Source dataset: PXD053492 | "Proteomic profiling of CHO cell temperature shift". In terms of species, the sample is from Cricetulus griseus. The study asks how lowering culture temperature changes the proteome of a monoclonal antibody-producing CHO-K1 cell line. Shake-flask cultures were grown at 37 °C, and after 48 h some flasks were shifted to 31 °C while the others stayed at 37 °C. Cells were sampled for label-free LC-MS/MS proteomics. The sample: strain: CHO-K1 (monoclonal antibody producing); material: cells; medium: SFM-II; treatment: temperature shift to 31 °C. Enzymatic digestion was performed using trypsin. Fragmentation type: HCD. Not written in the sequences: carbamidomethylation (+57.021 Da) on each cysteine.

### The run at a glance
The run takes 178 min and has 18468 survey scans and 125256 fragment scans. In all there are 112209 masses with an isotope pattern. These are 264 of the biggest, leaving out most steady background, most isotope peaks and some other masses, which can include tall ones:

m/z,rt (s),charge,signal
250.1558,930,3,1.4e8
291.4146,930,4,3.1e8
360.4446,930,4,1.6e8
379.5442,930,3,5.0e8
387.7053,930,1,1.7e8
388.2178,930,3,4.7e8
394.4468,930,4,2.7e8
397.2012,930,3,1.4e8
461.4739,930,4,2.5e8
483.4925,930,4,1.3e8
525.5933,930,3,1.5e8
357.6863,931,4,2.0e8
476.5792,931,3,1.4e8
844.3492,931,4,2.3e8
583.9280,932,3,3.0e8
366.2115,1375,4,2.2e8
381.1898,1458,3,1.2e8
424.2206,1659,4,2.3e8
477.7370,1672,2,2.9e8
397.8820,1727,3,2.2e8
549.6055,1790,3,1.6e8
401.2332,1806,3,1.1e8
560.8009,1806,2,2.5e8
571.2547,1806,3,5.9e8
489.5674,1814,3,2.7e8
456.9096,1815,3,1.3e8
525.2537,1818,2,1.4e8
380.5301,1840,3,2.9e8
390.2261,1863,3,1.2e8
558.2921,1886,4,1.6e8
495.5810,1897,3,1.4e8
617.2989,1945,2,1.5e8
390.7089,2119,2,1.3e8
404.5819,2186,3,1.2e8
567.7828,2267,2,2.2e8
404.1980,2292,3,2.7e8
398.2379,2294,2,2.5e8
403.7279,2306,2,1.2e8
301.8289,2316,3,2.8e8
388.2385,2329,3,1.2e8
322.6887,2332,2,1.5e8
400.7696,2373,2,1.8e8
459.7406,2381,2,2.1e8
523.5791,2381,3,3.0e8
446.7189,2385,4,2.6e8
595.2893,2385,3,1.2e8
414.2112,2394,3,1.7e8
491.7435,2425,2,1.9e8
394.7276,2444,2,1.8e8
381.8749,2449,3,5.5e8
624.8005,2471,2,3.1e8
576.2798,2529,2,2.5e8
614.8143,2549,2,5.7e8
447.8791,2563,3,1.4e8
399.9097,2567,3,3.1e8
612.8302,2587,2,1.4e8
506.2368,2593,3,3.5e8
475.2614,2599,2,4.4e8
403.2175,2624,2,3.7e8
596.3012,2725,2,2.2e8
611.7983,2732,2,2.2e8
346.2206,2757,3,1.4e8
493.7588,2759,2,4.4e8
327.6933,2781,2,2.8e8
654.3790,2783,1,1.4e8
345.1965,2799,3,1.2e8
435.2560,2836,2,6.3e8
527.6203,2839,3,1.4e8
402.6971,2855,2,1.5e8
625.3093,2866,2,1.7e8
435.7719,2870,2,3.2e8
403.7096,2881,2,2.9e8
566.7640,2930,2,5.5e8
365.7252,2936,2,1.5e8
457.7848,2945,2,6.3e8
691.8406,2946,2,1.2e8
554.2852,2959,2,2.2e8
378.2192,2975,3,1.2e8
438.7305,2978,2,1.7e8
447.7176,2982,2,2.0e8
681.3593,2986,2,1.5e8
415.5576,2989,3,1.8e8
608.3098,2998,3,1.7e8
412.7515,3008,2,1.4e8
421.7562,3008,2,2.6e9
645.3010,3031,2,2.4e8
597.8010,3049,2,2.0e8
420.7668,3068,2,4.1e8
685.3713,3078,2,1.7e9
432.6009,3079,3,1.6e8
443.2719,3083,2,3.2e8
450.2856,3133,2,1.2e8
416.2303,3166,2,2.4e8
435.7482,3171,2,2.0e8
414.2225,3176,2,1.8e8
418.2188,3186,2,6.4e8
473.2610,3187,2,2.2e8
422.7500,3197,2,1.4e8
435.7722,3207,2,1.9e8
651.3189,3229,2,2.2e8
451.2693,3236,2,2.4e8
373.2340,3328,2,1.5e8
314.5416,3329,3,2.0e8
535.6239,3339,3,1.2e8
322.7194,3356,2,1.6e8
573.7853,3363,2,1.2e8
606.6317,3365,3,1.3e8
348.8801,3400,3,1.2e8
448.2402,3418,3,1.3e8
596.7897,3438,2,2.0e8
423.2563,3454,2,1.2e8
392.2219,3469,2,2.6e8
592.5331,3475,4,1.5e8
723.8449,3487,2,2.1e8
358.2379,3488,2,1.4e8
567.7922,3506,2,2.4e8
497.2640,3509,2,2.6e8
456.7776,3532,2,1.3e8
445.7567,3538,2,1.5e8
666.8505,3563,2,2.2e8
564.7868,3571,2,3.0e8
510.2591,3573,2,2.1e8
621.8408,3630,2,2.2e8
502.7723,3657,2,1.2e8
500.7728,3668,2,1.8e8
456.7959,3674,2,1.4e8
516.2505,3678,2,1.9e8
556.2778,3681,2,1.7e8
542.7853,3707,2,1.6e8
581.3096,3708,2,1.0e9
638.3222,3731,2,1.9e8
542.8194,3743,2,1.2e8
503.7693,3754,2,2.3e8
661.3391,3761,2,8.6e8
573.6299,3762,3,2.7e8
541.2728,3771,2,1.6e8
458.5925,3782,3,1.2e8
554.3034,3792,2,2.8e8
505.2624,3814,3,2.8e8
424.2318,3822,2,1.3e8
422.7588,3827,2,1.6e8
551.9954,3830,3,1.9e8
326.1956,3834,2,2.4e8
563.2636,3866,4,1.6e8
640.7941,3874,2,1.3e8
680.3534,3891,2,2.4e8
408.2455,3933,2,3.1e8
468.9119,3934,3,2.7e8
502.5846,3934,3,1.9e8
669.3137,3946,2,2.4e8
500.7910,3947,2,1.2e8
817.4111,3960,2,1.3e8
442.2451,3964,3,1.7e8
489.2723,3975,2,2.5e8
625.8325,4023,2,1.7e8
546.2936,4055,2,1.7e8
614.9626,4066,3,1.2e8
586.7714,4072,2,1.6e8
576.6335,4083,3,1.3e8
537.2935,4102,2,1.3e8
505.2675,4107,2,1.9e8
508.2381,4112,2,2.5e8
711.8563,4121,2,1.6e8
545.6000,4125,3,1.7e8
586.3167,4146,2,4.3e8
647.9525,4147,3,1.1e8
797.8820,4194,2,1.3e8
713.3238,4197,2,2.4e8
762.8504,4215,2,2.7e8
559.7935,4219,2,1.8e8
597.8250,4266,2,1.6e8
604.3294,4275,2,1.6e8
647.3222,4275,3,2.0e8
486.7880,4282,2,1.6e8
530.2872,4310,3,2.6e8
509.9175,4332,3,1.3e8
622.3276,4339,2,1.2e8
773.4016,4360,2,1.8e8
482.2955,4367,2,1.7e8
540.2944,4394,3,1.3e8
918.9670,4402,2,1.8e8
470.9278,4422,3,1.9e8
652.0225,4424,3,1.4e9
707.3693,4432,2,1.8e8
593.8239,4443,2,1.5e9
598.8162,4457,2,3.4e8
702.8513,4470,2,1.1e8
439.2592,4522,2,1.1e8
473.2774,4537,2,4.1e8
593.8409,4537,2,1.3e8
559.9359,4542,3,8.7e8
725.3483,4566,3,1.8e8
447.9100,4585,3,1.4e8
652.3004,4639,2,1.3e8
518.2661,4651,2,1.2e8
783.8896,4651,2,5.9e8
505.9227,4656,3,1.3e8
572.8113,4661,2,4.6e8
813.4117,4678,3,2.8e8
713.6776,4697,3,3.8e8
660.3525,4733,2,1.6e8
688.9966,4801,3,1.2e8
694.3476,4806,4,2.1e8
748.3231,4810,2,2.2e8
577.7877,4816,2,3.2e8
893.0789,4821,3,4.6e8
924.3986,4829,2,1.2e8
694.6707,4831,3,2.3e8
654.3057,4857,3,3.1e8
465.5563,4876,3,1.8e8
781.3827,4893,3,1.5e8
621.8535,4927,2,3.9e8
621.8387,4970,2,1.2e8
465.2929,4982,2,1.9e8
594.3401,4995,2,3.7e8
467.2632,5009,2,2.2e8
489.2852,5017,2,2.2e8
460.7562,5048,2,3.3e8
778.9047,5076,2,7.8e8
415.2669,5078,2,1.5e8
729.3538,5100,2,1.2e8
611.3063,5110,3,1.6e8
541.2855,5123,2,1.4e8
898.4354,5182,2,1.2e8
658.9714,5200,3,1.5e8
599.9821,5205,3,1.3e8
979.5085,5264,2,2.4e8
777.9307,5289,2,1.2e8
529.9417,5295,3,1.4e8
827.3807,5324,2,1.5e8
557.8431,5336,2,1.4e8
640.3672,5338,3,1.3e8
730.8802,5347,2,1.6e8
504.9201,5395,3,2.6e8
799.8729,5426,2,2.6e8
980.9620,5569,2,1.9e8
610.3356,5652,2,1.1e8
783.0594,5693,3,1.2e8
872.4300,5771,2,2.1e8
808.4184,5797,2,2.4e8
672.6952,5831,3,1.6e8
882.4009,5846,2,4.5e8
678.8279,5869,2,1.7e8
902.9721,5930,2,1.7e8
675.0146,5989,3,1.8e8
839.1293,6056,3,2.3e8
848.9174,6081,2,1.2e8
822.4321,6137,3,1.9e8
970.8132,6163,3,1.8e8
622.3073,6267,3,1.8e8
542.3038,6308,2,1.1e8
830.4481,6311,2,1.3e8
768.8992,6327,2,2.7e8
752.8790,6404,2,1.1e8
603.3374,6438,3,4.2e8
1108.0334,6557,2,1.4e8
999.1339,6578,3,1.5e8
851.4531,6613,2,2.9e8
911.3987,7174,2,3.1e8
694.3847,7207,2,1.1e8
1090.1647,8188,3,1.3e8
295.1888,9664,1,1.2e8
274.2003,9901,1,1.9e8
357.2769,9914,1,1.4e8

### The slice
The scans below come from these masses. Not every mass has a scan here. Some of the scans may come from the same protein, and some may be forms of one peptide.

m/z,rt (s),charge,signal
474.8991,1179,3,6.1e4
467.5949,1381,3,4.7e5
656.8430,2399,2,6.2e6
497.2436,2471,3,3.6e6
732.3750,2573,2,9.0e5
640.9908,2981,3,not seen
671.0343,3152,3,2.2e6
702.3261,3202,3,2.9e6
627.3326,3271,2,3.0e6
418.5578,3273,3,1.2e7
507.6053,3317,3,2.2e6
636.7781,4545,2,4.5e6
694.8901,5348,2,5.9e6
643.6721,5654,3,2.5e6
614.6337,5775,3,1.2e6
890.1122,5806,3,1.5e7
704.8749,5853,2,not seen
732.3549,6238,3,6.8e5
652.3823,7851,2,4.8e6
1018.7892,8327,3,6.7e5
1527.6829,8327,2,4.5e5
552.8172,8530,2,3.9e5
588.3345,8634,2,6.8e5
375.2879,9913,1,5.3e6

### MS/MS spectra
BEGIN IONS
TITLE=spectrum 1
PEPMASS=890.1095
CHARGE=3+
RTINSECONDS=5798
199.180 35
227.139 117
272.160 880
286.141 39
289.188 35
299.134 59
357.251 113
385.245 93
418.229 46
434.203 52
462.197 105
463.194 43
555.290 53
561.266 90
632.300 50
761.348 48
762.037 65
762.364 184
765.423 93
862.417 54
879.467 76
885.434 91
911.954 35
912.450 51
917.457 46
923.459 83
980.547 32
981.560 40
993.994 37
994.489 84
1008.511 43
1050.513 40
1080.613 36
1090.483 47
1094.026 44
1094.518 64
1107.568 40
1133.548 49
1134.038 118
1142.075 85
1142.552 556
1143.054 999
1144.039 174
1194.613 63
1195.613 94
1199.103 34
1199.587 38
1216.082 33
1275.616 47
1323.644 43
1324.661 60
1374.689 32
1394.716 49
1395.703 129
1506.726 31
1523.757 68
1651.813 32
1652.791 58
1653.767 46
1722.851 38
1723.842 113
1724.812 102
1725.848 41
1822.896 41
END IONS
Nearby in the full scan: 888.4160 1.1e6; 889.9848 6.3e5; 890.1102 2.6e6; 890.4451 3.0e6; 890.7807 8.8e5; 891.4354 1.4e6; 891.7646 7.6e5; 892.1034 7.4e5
Best match: TGLIPSNYVAEQ[+0.9840]AESIDNPLHEAAK (fairly confident, 95%)
Matched peaks:
272.160,b3
289.188,y3
299.134,int PSN
357.251,a4
385.245,b4
418.229,y4
462.197,int PSNY
555.290,y5
561.266,int PSNYV
762.364,y14²⁺
765.423,y7
862.417,y16²⁺
879.467,y8
911.954,y17²⁺
912.450,y17²⁺+i
994.489,y9
1050.513,y19²⁺
1094.026,y20²⁺
1094.518,y20²⁺+i
1107.568,y10
1133.548,y21-H2O²⁺
1134.038,y21-NH3²⁺
1142.552,y21²⁺
1143.054,y21²⁺+i
1194.613,y11
1199.103,y22²⁺
1275.616,y24-NH3²⁺
1323.644,y12
1394.716,y13
1506.726,y14-NH3
1523.757,y14
1652.791,y15
1723.842,y16
1822.896,y17

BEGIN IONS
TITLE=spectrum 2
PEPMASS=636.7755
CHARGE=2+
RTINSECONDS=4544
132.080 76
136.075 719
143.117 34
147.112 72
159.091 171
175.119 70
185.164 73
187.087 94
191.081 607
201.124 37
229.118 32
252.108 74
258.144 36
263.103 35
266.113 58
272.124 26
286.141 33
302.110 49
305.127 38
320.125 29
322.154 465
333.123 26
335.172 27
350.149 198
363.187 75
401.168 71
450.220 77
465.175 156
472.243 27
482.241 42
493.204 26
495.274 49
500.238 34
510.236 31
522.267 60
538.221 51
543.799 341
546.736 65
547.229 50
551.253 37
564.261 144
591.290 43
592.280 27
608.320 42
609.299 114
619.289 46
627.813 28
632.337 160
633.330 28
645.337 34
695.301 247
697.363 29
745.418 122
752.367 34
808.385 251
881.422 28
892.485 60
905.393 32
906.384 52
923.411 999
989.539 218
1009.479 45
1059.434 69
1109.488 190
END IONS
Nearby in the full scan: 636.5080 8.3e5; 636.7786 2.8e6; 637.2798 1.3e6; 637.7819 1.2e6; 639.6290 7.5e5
Best match: YWDLMNSSEK (fairly confident, 90%)
Matched peaks:
136.075,imm(Y)
147.112,y1
159.091,imm(W)
201.124,int DL-CO
229.118,int DL
258.144,y2-H2O
302.110,int WD
322.154,a2
333.123,int MNS
350.149,b2
363.187,y3
450.220,y4
465.175,b3
546.736,y9-NH3²⁺
547.229,y5-NH3
564.261,y5
695.301,y6
808.385,y7
905.393,y8-H2O
906.384,y8-NH3
923.411,y8
1109.488,y9
Likely also present: EGPPFISEAAVR [z=2] - y1 175.119, y6 632.337, y7 745.418, y8 892.485, y9 989.539

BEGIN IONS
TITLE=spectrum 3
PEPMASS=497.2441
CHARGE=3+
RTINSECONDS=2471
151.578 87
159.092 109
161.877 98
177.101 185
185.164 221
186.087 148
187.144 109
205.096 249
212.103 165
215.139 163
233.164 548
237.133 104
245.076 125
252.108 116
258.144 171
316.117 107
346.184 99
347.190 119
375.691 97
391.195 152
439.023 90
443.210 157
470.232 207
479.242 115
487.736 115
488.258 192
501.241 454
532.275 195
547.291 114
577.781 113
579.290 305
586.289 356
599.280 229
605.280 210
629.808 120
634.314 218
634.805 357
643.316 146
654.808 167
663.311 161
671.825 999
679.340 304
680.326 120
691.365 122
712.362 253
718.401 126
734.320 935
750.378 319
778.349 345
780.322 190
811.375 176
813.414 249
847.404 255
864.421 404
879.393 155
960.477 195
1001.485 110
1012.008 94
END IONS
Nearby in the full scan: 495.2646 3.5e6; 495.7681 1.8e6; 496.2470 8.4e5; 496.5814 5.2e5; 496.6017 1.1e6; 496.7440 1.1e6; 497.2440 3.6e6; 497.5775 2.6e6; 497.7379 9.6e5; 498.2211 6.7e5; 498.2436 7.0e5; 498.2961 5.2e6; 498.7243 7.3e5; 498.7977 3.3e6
Best match: FGQGVHNAFGQAEK (confident, 99%)
Matched peaks:
177.101,a2
186.087,int GQ
205.096,b2
237.133,int VH
252.108,int HN
258.144,y2-H2O
347.190,y3
375.691,y7²⁺
501.241,y9²⁺
532.275,y5
579.290,y11²⁺
599.280,b12-NH3²⁺
634.314,y12-H2O²⁺
634.805,y12-NH3²⁺
643.316,y12²⁺
663.311,b13-H2O²⁺
671.825,y13²⁺
679.340,y6
750.378,y7
811.375,b8
847.404,y8-NH3
864.421,y8
1001.485,y9

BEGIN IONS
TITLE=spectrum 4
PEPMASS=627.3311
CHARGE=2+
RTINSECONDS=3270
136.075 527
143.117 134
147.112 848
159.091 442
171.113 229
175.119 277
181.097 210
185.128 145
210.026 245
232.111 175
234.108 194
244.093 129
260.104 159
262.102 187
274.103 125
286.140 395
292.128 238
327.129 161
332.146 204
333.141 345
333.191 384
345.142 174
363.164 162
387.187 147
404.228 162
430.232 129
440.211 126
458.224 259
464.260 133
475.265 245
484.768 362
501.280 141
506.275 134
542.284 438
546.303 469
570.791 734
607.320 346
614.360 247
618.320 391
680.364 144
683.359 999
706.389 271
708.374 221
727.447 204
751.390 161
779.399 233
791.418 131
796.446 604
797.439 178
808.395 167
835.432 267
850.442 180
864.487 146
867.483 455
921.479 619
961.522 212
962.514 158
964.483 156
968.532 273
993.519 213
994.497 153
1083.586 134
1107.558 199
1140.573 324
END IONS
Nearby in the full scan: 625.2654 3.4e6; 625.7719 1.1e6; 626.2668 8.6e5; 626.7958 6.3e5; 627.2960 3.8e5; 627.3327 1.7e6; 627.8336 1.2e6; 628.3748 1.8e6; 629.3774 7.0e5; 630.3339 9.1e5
Best match: LGDTALHAAAWK (confident, 99%)
Matched peaks:
143.117,a2
147.112,y1
159.091,imm(W)
171.113,b2
185.128,int AL
274.103,int GDT
286.140,b3
333.191,y2
345.142,int GDTA
387.187,b4
404.228,y3
430.232,a5
440.211,b5-H2O
458.224,b5
475.265,y4
484.768,y9²⁺
542.284,y10²⁺
546.303,y5
570.791,y11²⁺
683.359,y6
708.374,b7
779.399,b8
796.446,y7
850.442,b9
867.483,y8
921.479,b10
968.532,y9
1107.558,b11
1140.573,y11

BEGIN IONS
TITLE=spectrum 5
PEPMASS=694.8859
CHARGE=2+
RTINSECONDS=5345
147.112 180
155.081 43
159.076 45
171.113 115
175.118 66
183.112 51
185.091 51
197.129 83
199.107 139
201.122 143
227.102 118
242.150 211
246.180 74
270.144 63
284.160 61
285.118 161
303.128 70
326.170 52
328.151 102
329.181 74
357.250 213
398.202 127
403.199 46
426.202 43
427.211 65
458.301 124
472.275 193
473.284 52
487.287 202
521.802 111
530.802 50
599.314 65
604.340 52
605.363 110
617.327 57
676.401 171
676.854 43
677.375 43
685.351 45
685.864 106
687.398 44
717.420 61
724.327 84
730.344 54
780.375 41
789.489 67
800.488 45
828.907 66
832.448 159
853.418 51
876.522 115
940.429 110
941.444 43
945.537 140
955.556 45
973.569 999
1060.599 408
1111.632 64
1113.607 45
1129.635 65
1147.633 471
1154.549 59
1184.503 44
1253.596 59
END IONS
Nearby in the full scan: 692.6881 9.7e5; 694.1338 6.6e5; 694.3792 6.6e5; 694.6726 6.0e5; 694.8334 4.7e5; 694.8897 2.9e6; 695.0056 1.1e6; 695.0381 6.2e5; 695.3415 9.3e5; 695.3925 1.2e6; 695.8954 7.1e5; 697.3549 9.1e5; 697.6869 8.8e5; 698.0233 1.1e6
Best match: GALSSPSLAFTPIK (fairly confident, 90%)
Matched peaks:
147.112,y1
171.113,int TP-CO
183.112,int LS-H2O
185.091,int SP
199.107,int TP
201.122,int LS
242.150,b3
329.181,b4
357.250,y3
398.202,b5-H2O
458.301,y4
487.287,y9²⁺
521.802,y10-H2O²⁺
530.802,y10²⁺
605.363,y5
617.327,int PSLAFT
676.401,y6
789.489,y7
876.522,y8
955.556,y9-H2O
973.569,y9
1060.599,y10
1129.635,y11-H2O
1147.633,y11

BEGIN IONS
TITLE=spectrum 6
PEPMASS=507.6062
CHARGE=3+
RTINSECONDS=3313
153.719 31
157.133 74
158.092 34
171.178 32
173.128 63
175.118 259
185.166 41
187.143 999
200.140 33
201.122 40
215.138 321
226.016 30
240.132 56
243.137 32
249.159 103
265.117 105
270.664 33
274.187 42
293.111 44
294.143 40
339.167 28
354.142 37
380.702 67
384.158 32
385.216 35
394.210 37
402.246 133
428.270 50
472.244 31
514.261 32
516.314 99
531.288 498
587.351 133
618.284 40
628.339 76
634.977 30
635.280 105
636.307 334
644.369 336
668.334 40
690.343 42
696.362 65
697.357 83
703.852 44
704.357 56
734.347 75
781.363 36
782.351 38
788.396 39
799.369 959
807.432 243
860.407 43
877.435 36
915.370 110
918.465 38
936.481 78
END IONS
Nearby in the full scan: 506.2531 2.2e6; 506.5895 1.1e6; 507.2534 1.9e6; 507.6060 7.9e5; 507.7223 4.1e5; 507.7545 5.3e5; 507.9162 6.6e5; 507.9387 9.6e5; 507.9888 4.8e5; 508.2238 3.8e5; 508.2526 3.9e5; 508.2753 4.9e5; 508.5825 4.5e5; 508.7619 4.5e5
Best match: QKQSLEYLEQVR (confident, 99%)
Matched peaks:
158.092,y1-NH3
175.118,y1
240.132,b2-NH3
274.187,y2
385.216,b3
402.246,y3
472.244,b4
514.261,y4-NH3
531.288,y4
644.369,y5
696.362,b6-H2O
697.357,b6-NH3
807.432,y6
860.407,b7-NH3
877.435,b7
918.465,y7-H2O
936.481,y7

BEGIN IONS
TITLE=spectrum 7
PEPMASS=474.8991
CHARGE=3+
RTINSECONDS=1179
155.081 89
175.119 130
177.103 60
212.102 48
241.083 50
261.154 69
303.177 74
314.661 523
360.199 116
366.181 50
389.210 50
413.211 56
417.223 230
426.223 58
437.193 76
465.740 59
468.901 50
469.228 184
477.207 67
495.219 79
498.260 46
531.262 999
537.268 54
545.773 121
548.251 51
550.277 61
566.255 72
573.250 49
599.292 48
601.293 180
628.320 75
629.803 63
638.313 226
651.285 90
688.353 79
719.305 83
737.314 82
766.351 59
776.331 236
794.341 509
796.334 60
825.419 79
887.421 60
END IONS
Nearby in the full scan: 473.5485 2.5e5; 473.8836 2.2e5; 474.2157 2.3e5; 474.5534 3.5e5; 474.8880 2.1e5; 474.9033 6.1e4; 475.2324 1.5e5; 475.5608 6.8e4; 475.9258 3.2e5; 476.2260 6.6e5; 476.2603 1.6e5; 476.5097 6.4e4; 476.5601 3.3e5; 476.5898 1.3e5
Best match: FGQGAHHALDQGGK (fairly confident, 90%)
Matched peaks:
177.103,a2
261.154,y3
389.210,y4
413.211,y8²⁺
468.901,p-H2O³⁺
469.228,p-NH3³⁺
537.268,y11-NH3²⁺
545.773,y11²⁺
573.250,b11-NH3²⁺
601.293,y12-NH3²⁺
629.803,y13-NH3²⁺
638.313,y13²⁺
688.353,y7
825.419,y8

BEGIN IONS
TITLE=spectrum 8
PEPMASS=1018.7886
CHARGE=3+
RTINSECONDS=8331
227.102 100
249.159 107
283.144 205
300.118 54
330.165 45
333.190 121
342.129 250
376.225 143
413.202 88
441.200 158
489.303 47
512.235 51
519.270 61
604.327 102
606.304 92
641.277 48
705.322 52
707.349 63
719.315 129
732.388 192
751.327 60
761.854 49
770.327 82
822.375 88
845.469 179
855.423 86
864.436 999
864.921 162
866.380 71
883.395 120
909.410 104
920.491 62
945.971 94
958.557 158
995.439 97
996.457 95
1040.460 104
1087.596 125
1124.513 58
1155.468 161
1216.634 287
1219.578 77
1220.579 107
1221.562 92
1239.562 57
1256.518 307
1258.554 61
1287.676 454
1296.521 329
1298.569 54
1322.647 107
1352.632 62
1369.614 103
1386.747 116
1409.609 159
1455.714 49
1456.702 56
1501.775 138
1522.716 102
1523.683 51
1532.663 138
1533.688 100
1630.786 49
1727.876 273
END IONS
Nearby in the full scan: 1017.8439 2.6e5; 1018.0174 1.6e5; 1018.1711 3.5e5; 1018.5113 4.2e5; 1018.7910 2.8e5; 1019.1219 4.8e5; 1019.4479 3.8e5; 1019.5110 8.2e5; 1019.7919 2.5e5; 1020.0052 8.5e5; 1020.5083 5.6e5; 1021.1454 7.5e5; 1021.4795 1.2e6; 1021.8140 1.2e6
Best match: TPDELYFEEGDIIYITDMSDTSWWK (confident, 99%)
Matched peaks:
330.165,int ITD
333.190,y2
342.129,int PDE
519.270,y3
606.304,y4
707.349,y5
719.315,b6
822.375,y6
866.380,b7
909.410,y7
995.439,b8
1040.460,y8
1155.468,y9
1256.518,y10
1296.521,b11
1369.614,y11
1409.609,b12
1522.716,b13
1532.663,y12
Likely also present: FYPEDVAEELIQDITQK [z=2] - y4 489.303, y5 604.327, y6 732.388, b6 751.327, y7 845.469, y8 958.557, y9 1087.596, y10 1216.634, y11 1287.676, y12 1386.747, y13 1501.775

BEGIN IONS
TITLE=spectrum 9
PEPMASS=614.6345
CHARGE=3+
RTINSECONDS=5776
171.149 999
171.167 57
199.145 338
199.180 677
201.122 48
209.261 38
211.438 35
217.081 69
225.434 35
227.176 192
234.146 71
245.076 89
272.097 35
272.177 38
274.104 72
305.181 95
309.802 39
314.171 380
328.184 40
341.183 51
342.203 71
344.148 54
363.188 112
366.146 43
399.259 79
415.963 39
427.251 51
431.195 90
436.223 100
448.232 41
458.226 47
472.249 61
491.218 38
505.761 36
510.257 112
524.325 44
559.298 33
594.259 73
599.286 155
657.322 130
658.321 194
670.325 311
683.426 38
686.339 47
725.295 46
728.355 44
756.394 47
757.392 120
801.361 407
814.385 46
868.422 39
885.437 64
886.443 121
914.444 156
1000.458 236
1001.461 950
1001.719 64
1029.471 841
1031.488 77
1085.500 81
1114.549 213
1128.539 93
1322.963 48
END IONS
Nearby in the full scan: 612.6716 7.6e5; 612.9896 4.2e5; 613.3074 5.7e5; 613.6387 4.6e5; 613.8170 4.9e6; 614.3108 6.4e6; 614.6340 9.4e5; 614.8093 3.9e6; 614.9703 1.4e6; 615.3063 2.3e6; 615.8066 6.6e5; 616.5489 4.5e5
Best match: TDGLAWLGDVQTHSWR (fairly confident, 90%)
Matched peaks:
217.081,b2
274.104,b3
448.232,y3
458.226,b5
686.339,y5
728.355,y12²⁺
757.392,b7
814.385,y6
1085.500,y9
Likely also present: LLDEVFFSEK [z=2] - b2 227.176, b3 342.203, y3 363.188, y4 510.257, y5 657.322, y6 756.394, y7 885.437, y8 1000.458

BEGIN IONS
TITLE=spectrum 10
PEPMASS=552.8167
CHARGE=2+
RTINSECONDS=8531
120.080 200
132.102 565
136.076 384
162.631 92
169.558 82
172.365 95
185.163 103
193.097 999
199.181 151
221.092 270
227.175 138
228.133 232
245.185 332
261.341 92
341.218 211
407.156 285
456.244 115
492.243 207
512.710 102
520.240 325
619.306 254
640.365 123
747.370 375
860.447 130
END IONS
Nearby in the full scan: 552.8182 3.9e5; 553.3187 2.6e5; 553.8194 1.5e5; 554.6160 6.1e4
Best match: GYADIVQLLL (confident, 99%)
Matched peaks:
132.102,y1
136.076,imm(Y)
193.097,a2
221.092,b2
227.175,y2-H2O
228.133,int VQ
245.185,y2
341.218,int IVQ
407.156,b4
456.244,int DIVQ
492.243,a5
520.240,b5
619.306,b6
747.370,b7
860.447,b8

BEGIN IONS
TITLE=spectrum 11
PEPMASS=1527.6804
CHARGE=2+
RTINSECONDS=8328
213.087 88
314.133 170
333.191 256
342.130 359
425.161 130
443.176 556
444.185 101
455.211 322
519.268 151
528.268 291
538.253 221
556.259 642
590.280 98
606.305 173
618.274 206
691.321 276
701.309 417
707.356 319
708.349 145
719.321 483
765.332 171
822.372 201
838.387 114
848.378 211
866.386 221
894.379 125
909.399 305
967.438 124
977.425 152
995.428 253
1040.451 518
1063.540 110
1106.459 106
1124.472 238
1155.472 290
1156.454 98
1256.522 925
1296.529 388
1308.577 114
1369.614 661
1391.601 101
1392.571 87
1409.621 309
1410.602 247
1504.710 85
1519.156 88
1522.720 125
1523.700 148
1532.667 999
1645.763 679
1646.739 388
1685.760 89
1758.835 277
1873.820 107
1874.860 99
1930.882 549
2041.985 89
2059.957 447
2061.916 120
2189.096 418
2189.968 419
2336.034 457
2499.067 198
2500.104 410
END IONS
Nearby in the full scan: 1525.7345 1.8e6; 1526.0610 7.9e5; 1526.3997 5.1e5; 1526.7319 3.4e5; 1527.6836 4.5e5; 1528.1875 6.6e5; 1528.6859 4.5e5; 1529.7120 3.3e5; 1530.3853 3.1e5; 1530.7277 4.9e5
Same neutral mass as scan 8, at another charge and at about the same time. Recurring here: scan 8's y5, y6, y7, y8, y9, y10, y11 and y12.
Best match: TPDELYFEEGDIIYITDMSDTSWWK (confident, 99%)
Matched peaks:
213.087,int PD
314.133,b3
333.191,y2
342.130,int PDE
425.161,b4-H2O
443.176,b4
455.211,int PDEL
519.268,y3
528.268,a5
538.253,b5-H2O
556.259,b5
606.305,y4
618.274,int PDELY
701.309,b6-H2O
707.356,y5
719.321,b6
822.372,y6
848.378,b7-H2O
866.386,b7
909.399,y7
967.438,a8
977.425,b8-H2O
995.428,b8
1040.451,y8
1106.459,b9-H2O
1124.472,b9
1155.472,y9
1256.522,y10
1296.529,b11
1369.614,y11
1391.601,b12-H2O
1409.621,b12
1504.710,b13-H2O
1519.156,p-NH3²⁺
1522.720,b13
1532.667,y12
1645.763,y13
1685.760,b14
1758.835,y14
1930.882,y16
2059.957,y17
2336.034,y19
2499.067,y20

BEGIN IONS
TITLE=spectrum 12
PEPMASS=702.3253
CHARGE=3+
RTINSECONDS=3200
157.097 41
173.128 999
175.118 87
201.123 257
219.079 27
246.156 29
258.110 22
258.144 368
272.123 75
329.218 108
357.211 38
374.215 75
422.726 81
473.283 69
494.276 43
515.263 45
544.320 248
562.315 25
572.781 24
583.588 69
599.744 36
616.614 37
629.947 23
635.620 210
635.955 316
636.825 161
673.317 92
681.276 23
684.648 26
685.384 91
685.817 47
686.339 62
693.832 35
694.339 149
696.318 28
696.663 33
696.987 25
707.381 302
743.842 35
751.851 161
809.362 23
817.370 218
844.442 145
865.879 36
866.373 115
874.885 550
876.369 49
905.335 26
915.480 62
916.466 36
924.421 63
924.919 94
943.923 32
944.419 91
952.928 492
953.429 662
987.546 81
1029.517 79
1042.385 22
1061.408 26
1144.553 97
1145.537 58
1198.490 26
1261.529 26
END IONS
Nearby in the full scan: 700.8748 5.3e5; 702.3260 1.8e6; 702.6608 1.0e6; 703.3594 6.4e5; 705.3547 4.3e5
Best match: SLGVDMDDKDNAHYAVQAR (confident, 99%)
Matched peaks:
157.097,int GV
173.128,a2
175.118,y1
201.123,b2
246.156,y2
258.144,b3
272.123,int GVD
329.218,a4
357.211,b4
374.215,y3
422.726,y7²⁺
473.283,y4
515.263,y9²⁺
544.320,y5
572.781,y10²⁺
616.614,y16³⁺
635.620,y17³⁺
635.955,y17³⁺+i
636.825,y11²⁺
673.317,y18³⁺
685.817,y12-NH3²⁺
694.339,y12²⁺
696.318,p-H2O³⁺
707.381,y6
751.851,y13²⁺
817.370,y14²⁺
844.442,y7
865.879,y15-H2O²⁺
866.373,b16²⁺
874.885,y15²⁺
915.480,y8
924.421,y16²⁺
924.919,y16²⁺+i
943.923,y17-H2O²⁺
952.928,y17²⁺
953.429,y17²⁺+i
1029.517,y9
1144.553,y10
1261.529,b12

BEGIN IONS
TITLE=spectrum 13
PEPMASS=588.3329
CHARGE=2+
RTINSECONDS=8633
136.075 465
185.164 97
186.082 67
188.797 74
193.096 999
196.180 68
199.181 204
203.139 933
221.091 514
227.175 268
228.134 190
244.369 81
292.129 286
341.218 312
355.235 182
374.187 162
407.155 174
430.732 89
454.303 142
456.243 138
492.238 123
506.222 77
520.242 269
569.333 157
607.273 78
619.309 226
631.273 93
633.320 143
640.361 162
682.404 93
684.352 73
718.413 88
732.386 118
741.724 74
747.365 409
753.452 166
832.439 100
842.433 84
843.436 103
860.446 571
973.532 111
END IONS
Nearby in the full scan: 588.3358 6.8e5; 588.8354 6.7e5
Relative to scan 10, this peptide measures about 71.03 Da heavier. The peaks in common include scan 10's b2, b4, b5, b6, b7 and b8. Moved by the same mass: scan 10's y1 to 203.139 (y2 here).
Best match: GYADIVQLLLA (confident, 99%)
Matched peaks:
136.075,imm(Y)
193.096,a2
199.181,int LL-CO
203.139,y2
221.091,b2
227.175,int LL
228.134,int VQ
292.129,b3
341.218,int IVQ
355.235,int QLL
407.155,b4
454.303,int IVQL
456.243,int DIVQ
520.242,b5
619.309,b6
747.365,b7
842.433,b8-H2O
860.446,b8
973.532,b9

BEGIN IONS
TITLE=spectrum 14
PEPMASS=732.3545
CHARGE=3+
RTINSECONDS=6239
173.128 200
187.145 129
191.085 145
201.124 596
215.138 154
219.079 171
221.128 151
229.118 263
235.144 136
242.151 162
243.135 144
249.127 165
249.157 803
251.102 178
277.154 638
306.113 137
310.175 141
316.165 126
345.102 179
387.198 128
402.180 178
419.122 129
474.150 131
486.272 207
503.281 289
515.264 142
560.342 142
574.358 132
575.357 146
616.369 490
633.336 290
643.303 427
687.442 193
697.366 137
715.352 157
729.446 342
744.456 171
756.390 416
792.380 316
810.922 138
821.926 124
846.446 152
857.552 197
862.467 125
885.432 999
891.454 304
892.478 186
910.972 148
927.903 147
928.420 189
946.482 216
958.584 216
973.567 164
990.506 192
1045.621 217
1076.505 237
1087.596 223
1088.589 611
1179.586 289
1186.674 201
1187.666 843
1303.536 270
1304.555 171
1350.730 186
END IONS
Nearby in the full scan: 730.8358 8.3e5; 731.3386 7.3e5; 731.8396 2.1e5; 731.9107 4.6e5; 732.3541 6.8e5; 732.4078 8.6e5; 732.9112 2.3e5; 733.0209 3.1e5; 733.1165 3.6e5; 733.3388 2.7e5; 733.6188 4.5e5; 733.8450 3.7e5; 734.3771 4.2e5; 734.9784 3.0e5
Best match: ERDLELEMGDDYILDLQK (fairly confident, 90%)
Matched peaks:
243.135,y4-H2O²⁺
419.122,int MGDD
503.281,y4
616.369,y5
643.303,b5
729.446,y6
756.390,b6
885.432,b7
990.506,y8-NH3
1179.586,y10
1303.536,b11

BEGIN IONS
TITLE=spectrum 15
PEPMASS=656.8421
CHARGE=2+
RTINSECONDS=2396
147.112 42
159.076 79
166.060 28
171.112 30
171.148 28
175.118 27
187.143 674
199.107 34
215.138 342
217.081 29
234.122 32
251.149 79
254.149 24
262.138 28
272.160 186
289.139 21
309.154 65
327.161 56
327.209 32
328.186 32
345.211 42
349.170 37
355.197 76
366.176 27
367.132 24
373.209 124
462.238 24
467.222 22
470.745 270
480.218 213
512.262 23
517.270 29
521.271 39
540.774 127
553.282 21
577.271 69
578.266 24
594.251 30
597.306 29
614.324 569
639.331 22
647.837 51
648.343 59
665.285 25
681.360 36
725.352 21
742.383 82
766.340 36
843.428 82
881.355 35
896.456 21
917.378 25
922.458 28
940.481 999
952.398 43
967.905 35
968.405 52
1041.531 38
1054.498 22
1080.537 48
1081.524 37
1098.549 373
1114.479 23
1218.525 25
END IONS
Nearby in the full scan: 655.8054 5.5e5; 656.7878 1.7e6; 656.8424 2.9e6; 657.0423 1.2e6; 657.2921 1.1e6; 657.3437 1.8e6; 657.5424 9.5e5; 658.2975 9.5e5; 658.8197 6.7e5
Best match: TLGTPTQPGSTPR (confident, 99%)
Matched peaks:
159.076,int GT
171.112,int LG
175.118,y1
187.143,a2
199.107,int TP
215.138,b2
254.149,b3-H2O
272.160,b3
345.211,a4
355.197,b4-H2O
373.209,b4
462.238,y9-NH3²⁺
470.745,y9²⁺
512.262,y10-H2O²⁺
517.270,y5
521.271,y10²⁺
540.774,y11-H2O²⁺
597.306,y6-NH3
614.324,y6
647.837,p-H2O²⁺
648.343,p-H2O²⁺+i
681.360,b7-H2O
725.352,y7-NH3
742.383,y7
843.428,y8
922.458,b10-H2O
940.481,b10
1041.531,b11
1080.537,y11-H2O
1081.524,y11-NH3
1098.549,y11
Likely also present: LHDNPLTDENKEHEADTANMSDK [z=4] - y1 147.112, b2 251.149, y2 262.138, y3 349.170, b3 366.176, b4 480.218, b5 577.271, y5 594.251, y7 766.340, y9 952.398

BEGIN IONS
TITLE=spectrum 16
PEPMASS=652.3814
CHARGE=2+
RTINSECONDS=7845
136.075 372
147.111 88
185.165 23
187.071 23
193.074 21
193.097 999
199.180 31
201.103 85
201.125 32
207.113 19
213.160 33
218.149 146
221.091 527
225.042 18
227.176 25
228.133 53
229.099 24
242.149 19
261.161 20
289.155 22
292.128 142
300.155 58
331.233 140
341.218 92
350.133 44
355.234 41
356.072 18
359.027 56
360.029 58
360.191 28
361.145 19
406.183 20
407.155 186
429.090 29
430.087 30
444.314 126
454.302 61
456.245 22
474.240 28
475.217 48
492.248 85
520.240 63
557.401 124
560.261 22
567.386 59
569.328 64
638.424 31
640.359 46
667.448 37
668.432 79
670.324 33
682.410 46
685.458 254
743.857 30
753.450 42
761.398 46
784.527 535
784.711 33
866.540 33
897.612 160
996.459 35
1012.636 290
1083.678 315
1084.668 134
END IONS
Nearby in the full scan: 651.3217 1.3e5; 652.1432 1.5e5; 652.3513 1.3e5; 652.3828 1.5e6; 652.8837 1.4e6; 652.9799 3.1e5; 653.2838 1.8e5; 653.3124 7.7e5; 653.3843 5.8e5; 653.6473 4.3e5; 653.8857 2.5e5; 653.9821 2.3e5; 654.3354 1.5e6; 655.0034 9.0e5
Against scan 13, this peptide measures about 128.10 Da heavier. Shared peaks include scan 13's b2, b3, b4 and b5. Moved by the same mass: that scan's y2 to 331.233 (y3 here).
Best match: GYADIVQLLLAK (confident, 99%)
Matched peaks:
136.075,imm(Y)
147.111,y1
185.165,int IV-CO
187.071,int AD
193.097,a2
199.180,int LL-CO
201.125,y2-NH3
213.160,int IV
218.149,y2
221.091,b2
227.176,int LL
228.133,int VQ
242.149,int QL
292.128,b3
300.155,int ADI
331.233,y3
341.218,int IVQ
350.133,int YAD
355.234,int QLL
407.155,b4
444.314,y4
454.302,int IVQL
456.245,int DIVQ
492.248,a5
520.240,b5
557.401,y5
668.432,y6-NH3
685.458,y6
784.527,y7
897.612,y8
1012.636,y9
1083.678,y10

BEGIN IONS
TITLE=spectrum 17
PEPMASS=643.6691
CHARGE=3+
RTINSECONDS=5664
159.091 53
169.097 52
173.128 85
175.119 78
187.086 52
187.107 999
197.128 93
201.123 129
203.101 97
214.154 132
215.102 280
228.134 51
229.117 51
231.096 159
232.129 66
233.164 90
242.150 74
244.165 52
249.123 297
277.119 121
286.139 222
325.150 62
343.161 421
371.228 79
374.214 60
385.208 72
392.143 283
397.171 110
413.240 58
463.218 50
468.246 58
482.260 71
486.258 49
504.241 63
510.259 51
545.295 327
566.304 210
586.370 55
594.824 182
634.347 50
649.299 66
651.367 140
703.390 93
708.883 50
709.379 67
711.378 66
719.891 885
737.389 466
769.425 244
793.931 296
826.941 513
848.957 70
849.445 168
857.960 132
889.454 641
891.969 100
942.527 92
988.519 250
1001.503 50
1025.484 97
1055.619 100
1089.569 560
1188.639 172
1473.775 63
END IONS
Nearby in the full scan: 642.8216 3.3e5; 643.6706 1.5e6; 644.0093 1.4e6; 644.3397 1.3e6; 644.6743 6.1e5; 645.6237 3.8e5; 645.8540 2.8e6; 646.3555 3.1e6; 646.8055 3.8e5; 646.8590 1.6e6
Best match: FEDVPALRPFPDLQER (fairly confident, 90%)
Matched peaks:
175.119,y1
249.123,a2
277.119,b2
392.143,b3
545.295,y4
711.378,y12-NH3²⁺
719.891,y12²⁺
769.425,y13²⁺
826.941,y14²⁺
1001.503,y8

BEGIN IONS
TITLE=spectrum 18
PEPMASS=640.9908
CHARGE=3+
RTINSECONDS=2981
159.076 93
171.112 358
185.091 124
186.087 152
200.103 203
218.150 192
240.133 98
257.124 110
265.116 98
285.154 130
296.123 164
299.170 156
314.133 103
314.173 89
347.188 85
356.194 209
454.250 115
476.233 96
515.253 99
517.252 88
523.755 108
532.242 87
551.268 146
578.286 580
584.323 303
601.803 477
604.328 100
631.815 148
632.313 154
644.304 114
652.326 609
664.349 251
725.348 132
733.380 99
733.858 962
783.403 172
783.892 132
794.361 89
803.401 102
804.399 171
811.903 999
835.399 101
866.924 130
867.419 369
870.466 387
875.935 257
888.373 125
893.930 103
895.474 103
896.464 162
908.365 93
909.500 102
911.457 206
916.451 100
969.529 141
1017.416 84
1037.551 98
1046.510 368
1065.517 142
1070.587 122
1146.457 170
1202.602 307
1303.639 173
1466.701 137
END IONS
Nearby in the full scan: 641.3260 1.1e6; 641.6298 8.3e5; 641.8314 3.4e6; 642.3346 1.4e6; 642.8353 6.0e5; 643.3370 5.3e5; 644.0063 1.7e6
Best match: VAQGVYTGVNQAEKEAEK (confident, 99%)
Matched peaks:
159.076,int TG
171.112,b2
186.087,int QG
200.103,int AQ
257.124,int AQG
265.116,int YT
285.154,int QGV
299.170,b3
347.188,y3
356.194,b4
476.233,y4
515.253,y9-NH3²⁺
523.755,y9²⁺
601.803,y11²⁺
604.328,y5
652.326,y12²⁺
725.348,y13-NH3²⁺
733.380,y6
733.858,y13²⁺
783.403,y14²⁺
803.401,y15-NH3²⁺
804.399,y7
811.903,y15²⁺
866.924,y16-H2O²⁺
867.419,y16-NH3²⁺
875.935,y16²⁺
911.457,y17²⁺
1046.510,y9
1202.602,y11
1303.639,y12
1466.701,y13
Likely also present: DPTVSSHLIDAK [z=2] - y2 218.150, b3 314.133, y8 870.466, y9 969.529, b10 1065.517, y10 1070.587

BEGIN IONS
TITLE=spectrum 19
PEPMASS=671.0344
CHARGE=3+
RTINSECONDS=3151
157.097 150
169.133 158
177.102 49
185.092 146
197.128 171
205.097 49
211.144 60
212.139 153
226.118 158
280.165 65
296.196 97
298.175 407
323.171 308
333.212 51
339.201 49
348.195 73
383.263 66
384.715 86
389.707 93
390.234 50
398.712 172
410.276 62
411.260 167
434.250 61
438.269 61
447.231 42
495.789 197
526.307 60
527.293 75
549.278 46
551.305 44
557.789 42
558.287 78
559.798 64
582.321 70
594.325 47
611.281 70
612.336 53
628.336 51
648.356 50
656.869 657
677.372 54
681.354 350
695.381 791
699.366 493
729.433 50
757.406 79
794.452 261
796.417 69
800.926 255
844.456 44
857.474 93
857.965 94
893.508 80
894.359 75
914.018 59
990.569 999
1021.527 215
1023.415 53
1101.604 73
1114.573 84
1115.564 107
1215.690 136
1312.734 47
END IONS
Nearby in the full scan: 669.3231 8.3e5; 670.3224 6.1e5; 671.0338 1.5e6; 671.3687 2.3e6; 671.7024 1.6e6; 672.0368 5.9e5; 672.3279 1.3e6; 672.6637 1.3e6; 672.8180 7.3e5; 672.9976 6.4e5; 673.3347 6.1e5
Best match: SPLLSGGSPPQPVVPAHKDK (confident, 98%)
Matched peaks:
157.097,a2
169.133,int PV-CO
185.092,b2
197.128,int PV
211.144,int PL
226.118,int PQ
280.165,b3-H2O
296.196,int PVV
298.175,b3
323.171,int PPQ
348.195,y6²⁺
383.263,a4
390.234,y3
411.260,b4
434.250,int PAHK
495.789,y9²⁺
527.293,y4
549.278,int PAHKD
551.305,y10-NH3²⁺
594.325,b7-H2O
612.336,b7
648.356,y12-NH3²⁺
656.869,y12²⁺
677.372,y6-H2O
681.354,b8-H2O
695.381,y6
699.366,b8
757.406,y15²⁺
794.452,y7
796.417,b9
800.926,y16²⁺
857.474,y17²⁺
893.508,y8
914.018,y18²⁺
990.569,y9
1021.527,b11
1101.604,y10-NH3
1215.690,y11
1312.734,y12

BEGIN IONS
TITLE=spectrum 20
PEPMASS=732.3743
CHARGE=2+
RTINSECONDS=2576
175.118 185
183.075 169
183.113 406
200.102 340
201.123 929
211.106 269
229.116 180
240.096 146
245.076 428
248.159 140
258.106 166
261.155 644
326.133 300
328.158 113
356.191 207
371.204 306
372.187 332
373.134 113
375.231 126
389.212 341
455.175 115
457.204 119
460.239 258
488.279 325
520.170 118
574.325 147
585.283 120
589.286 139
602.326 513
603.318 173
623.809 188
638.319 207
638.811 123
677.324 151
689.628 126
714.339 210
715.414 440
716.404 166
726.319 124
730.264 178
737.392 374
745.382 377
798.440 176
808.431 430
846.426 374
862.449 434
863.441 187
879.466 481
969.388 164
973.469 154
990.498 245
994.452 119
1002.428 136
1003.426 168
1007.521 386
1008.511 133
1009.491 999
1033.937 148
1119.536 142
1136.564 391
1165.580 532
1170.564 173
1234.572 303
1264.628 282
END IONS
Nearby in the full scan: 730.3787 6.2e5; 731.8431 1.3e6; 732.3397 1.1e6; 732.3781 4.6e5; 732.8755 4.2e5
Against scan 18, this peptide measures about 457.22 Da lighter. Shared peaks include that scan's b4. Shifted by that mass: that scan's y9 to 589.286 (y5 here), y11 to 745.382 (y7 here), y12 to 846.426 (y8 here), y13 to 1009.491 (y9 here).
Best match: VAQGVYTGVNQAEK (fairly confident, 90%)
Matched peaks:
356.191,b4
589.286,y5
638.319,y12-H2O²⁺
638.811,y12-NH3²⁺
745.382,y7
846.426,y8
1009.491,y9
1165.580,y11
Likely also present: EVDEQM[+15.9949]LNVQNK [z=2] - b2 229.116, y2 261.155, y3 389.212, y4 488.279, y5 602.326, y8 990.498, y9 1119.536, y10 1234.572

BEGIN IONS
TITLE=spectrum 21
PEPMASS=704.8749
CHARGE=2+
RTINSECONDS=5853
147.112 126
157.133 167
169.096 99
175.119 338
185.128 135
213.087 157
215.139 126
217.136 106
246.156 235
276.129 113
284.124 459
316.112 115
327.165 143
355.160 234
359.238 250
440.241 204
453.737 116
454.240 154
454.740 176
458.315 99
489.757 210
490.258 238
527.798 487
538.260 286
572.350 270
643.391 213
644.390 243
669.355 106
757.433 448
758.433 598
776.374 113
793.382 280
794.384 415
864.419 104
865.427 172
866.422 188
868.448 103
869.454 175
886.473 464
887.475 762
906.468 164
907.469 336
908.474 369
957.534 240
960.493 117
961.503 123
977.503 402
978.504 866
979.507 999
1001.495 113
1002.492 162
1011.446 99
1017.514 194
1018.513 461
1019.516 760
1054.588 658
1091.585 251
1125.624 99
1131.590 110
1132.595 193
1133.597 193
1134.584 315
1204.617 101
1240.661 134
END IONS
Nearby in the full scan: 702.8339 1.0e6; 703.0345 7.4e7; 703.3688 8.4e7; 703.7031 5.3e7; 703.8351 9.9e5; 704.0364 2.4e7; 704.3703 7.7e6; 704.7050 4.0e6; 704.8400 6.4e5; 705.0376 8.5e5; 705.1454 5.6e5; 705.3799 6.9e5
Best match: APDAPPWTELAIK (confident, 99%)
Matched peaks:
147.112,y1
169.096,b2
284.124,b3
327.165,a4
355.160,b4
527.798,y9²⁺
669.355,y12²⁺
957.534,y8
1054.588,y9
1125.624,y10
1240.661,y11

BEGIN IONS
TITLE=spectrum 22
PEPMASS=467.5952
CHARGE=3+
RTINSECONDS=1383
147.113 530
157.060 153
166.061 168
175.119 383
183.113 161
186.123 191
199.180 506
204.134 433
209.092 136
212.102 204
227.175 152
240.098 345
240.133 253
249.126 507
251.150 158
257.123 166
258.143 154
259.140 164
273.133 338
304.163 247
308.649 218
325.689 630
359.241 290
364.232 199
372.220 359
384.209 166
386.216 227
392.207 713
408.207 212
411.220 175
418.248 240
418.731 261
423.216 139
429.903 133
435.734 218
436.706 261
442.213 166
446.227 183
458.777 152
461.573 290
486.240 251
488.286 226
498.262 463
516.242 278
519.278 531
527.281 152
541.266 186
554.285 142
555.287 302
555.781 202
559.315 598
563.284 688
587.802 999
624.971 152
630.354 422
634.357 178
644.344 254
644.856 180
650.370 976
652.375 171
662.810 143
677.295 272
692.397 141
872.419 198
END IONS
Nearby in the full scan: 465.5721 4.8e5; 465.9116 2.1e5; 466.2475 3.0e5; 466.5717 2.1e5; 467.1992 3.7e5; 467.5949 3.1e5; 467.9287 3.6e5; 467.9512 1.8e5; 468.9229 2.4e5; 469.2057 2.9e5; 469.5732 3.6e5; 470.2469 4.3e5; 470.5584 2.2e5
Best match: LIHGVNHAAGQVGK (confident, 99%)
Matched peaks:
147.113,y1
186.123,y2-H2O
199.180,a2
204.134,y2
227.175,b2
257.123,int AGQ
364.232,b3
384.209,y8²⁺
386.216,b7²⁺
392.207,y12³⁺
429.903,y13³⁺
488.286,y5
519.278,y11²⁺
559.315,y6
587.802,y12²⁺
630.354,y7
634.357,b6
644.344,y13²⁺

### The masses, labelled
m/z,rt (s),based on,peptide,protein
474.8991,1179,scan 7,FGQGAHHALDQGGK,Suprabasin (G3HPT8)
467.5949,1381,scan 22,LIHGVNHAAGQVGK,Suprabasin (G3HPT8)
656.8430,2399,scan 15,TLGTPTQPGSTPR,Nup35
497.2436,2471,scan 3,FGQGVHNAFGQAEK,Suprabasin (G3HPT8)
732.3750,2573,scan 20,VAQGVYTGVNQAEK,Suprabasin (G3HPT8)
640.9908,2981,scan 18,VAQGVYTGVNQAEKEAEK,Suprabasin (G3HPT8)
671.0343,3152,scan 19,SPLLSGGSPPQPVVPAHKDK,Nup35
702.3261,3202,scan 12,SLGVDMDDKDNAHYAVQAR,Gtpbp4
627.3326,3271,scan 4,LGDTALHAAAWK,Ostf1
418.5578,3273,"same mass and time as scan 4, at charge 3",LGDTALHAAAWK,Ostf1
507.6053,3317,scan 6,QKQSLEYLEQVR,Gtpbp4
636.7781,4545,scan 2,YWDLMNSSEK,Gtpbp4
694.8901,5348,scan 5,GALSSPSLAFTPIK,Nup35
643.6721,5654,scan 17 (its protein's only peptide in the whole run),FEDVPALRPFPDLQER,Airim (rests on one peptide)
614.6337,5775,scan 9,TDGLAWLGDVQTHSWR,Serine/threonine-protein kinase DCLK2 (G3HKH3)
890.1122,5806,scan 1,TGLIPSNYVAEQ[+0.9840]AESIDNPLHEAAK,Ostf1
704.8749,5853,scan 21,APDAPPWTELAIK,Serine/threonine-protein kinase DCLK2 (G3HKH3)
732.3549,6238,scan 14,ERDLELEMGDDYILDLQK,Gtpbp4
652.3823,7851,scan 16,GYADIVQLLLAK,Ostf1
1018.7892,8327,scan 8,TPDELYFEEGDIIYITDMSDTSWWK,Ostf1
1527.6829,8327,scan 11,TPDELYFEEGDIIYITDMSDTSWWK,Ostf1
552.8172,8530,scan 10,GYADIVQLLL,Ostf1
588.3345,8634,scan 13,GYADIVQLLLA,Ostf1
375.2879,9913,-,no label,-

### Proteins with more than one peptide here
- Scans 1, 4, 8, 10, 11, 13 and 16: 6 peptides of Osteoclast-stimulating factor 1 (Ostf1, G3ICW1). These scans cover residues 27-51, 58-82 and 139-162 of its 214 residues.
- Scans 2, 6, 12 and 14: 4 peptides of Nucleolar GTP-binding protein 1 (Gtpbp4, G3GR93). These scans cover residues 144-155, 398-425 and 526-544 of its 634 residues.
- Scans 3, 7, 18, 20 and 22: 5 peptides of Suprabasin (I79_012808, G3HPT8). These scans cover residues 104-117, 213-226, 303-316 and 487-504 of its 608 residues.
- Scans 5, 15 and 19: 3 peptides of Nucleoporin NUP53 (Nup35, G3H8H1). These scans cover residues 66-85 and 254-280 of its 324 residues.
- Scans 9 and 21: 2 peptides of Serine/threonine-protein kinase DCLK2 (I79_011199, G3HKH3). These scans cover residues 44-59 and 152-164 of its 980 residues.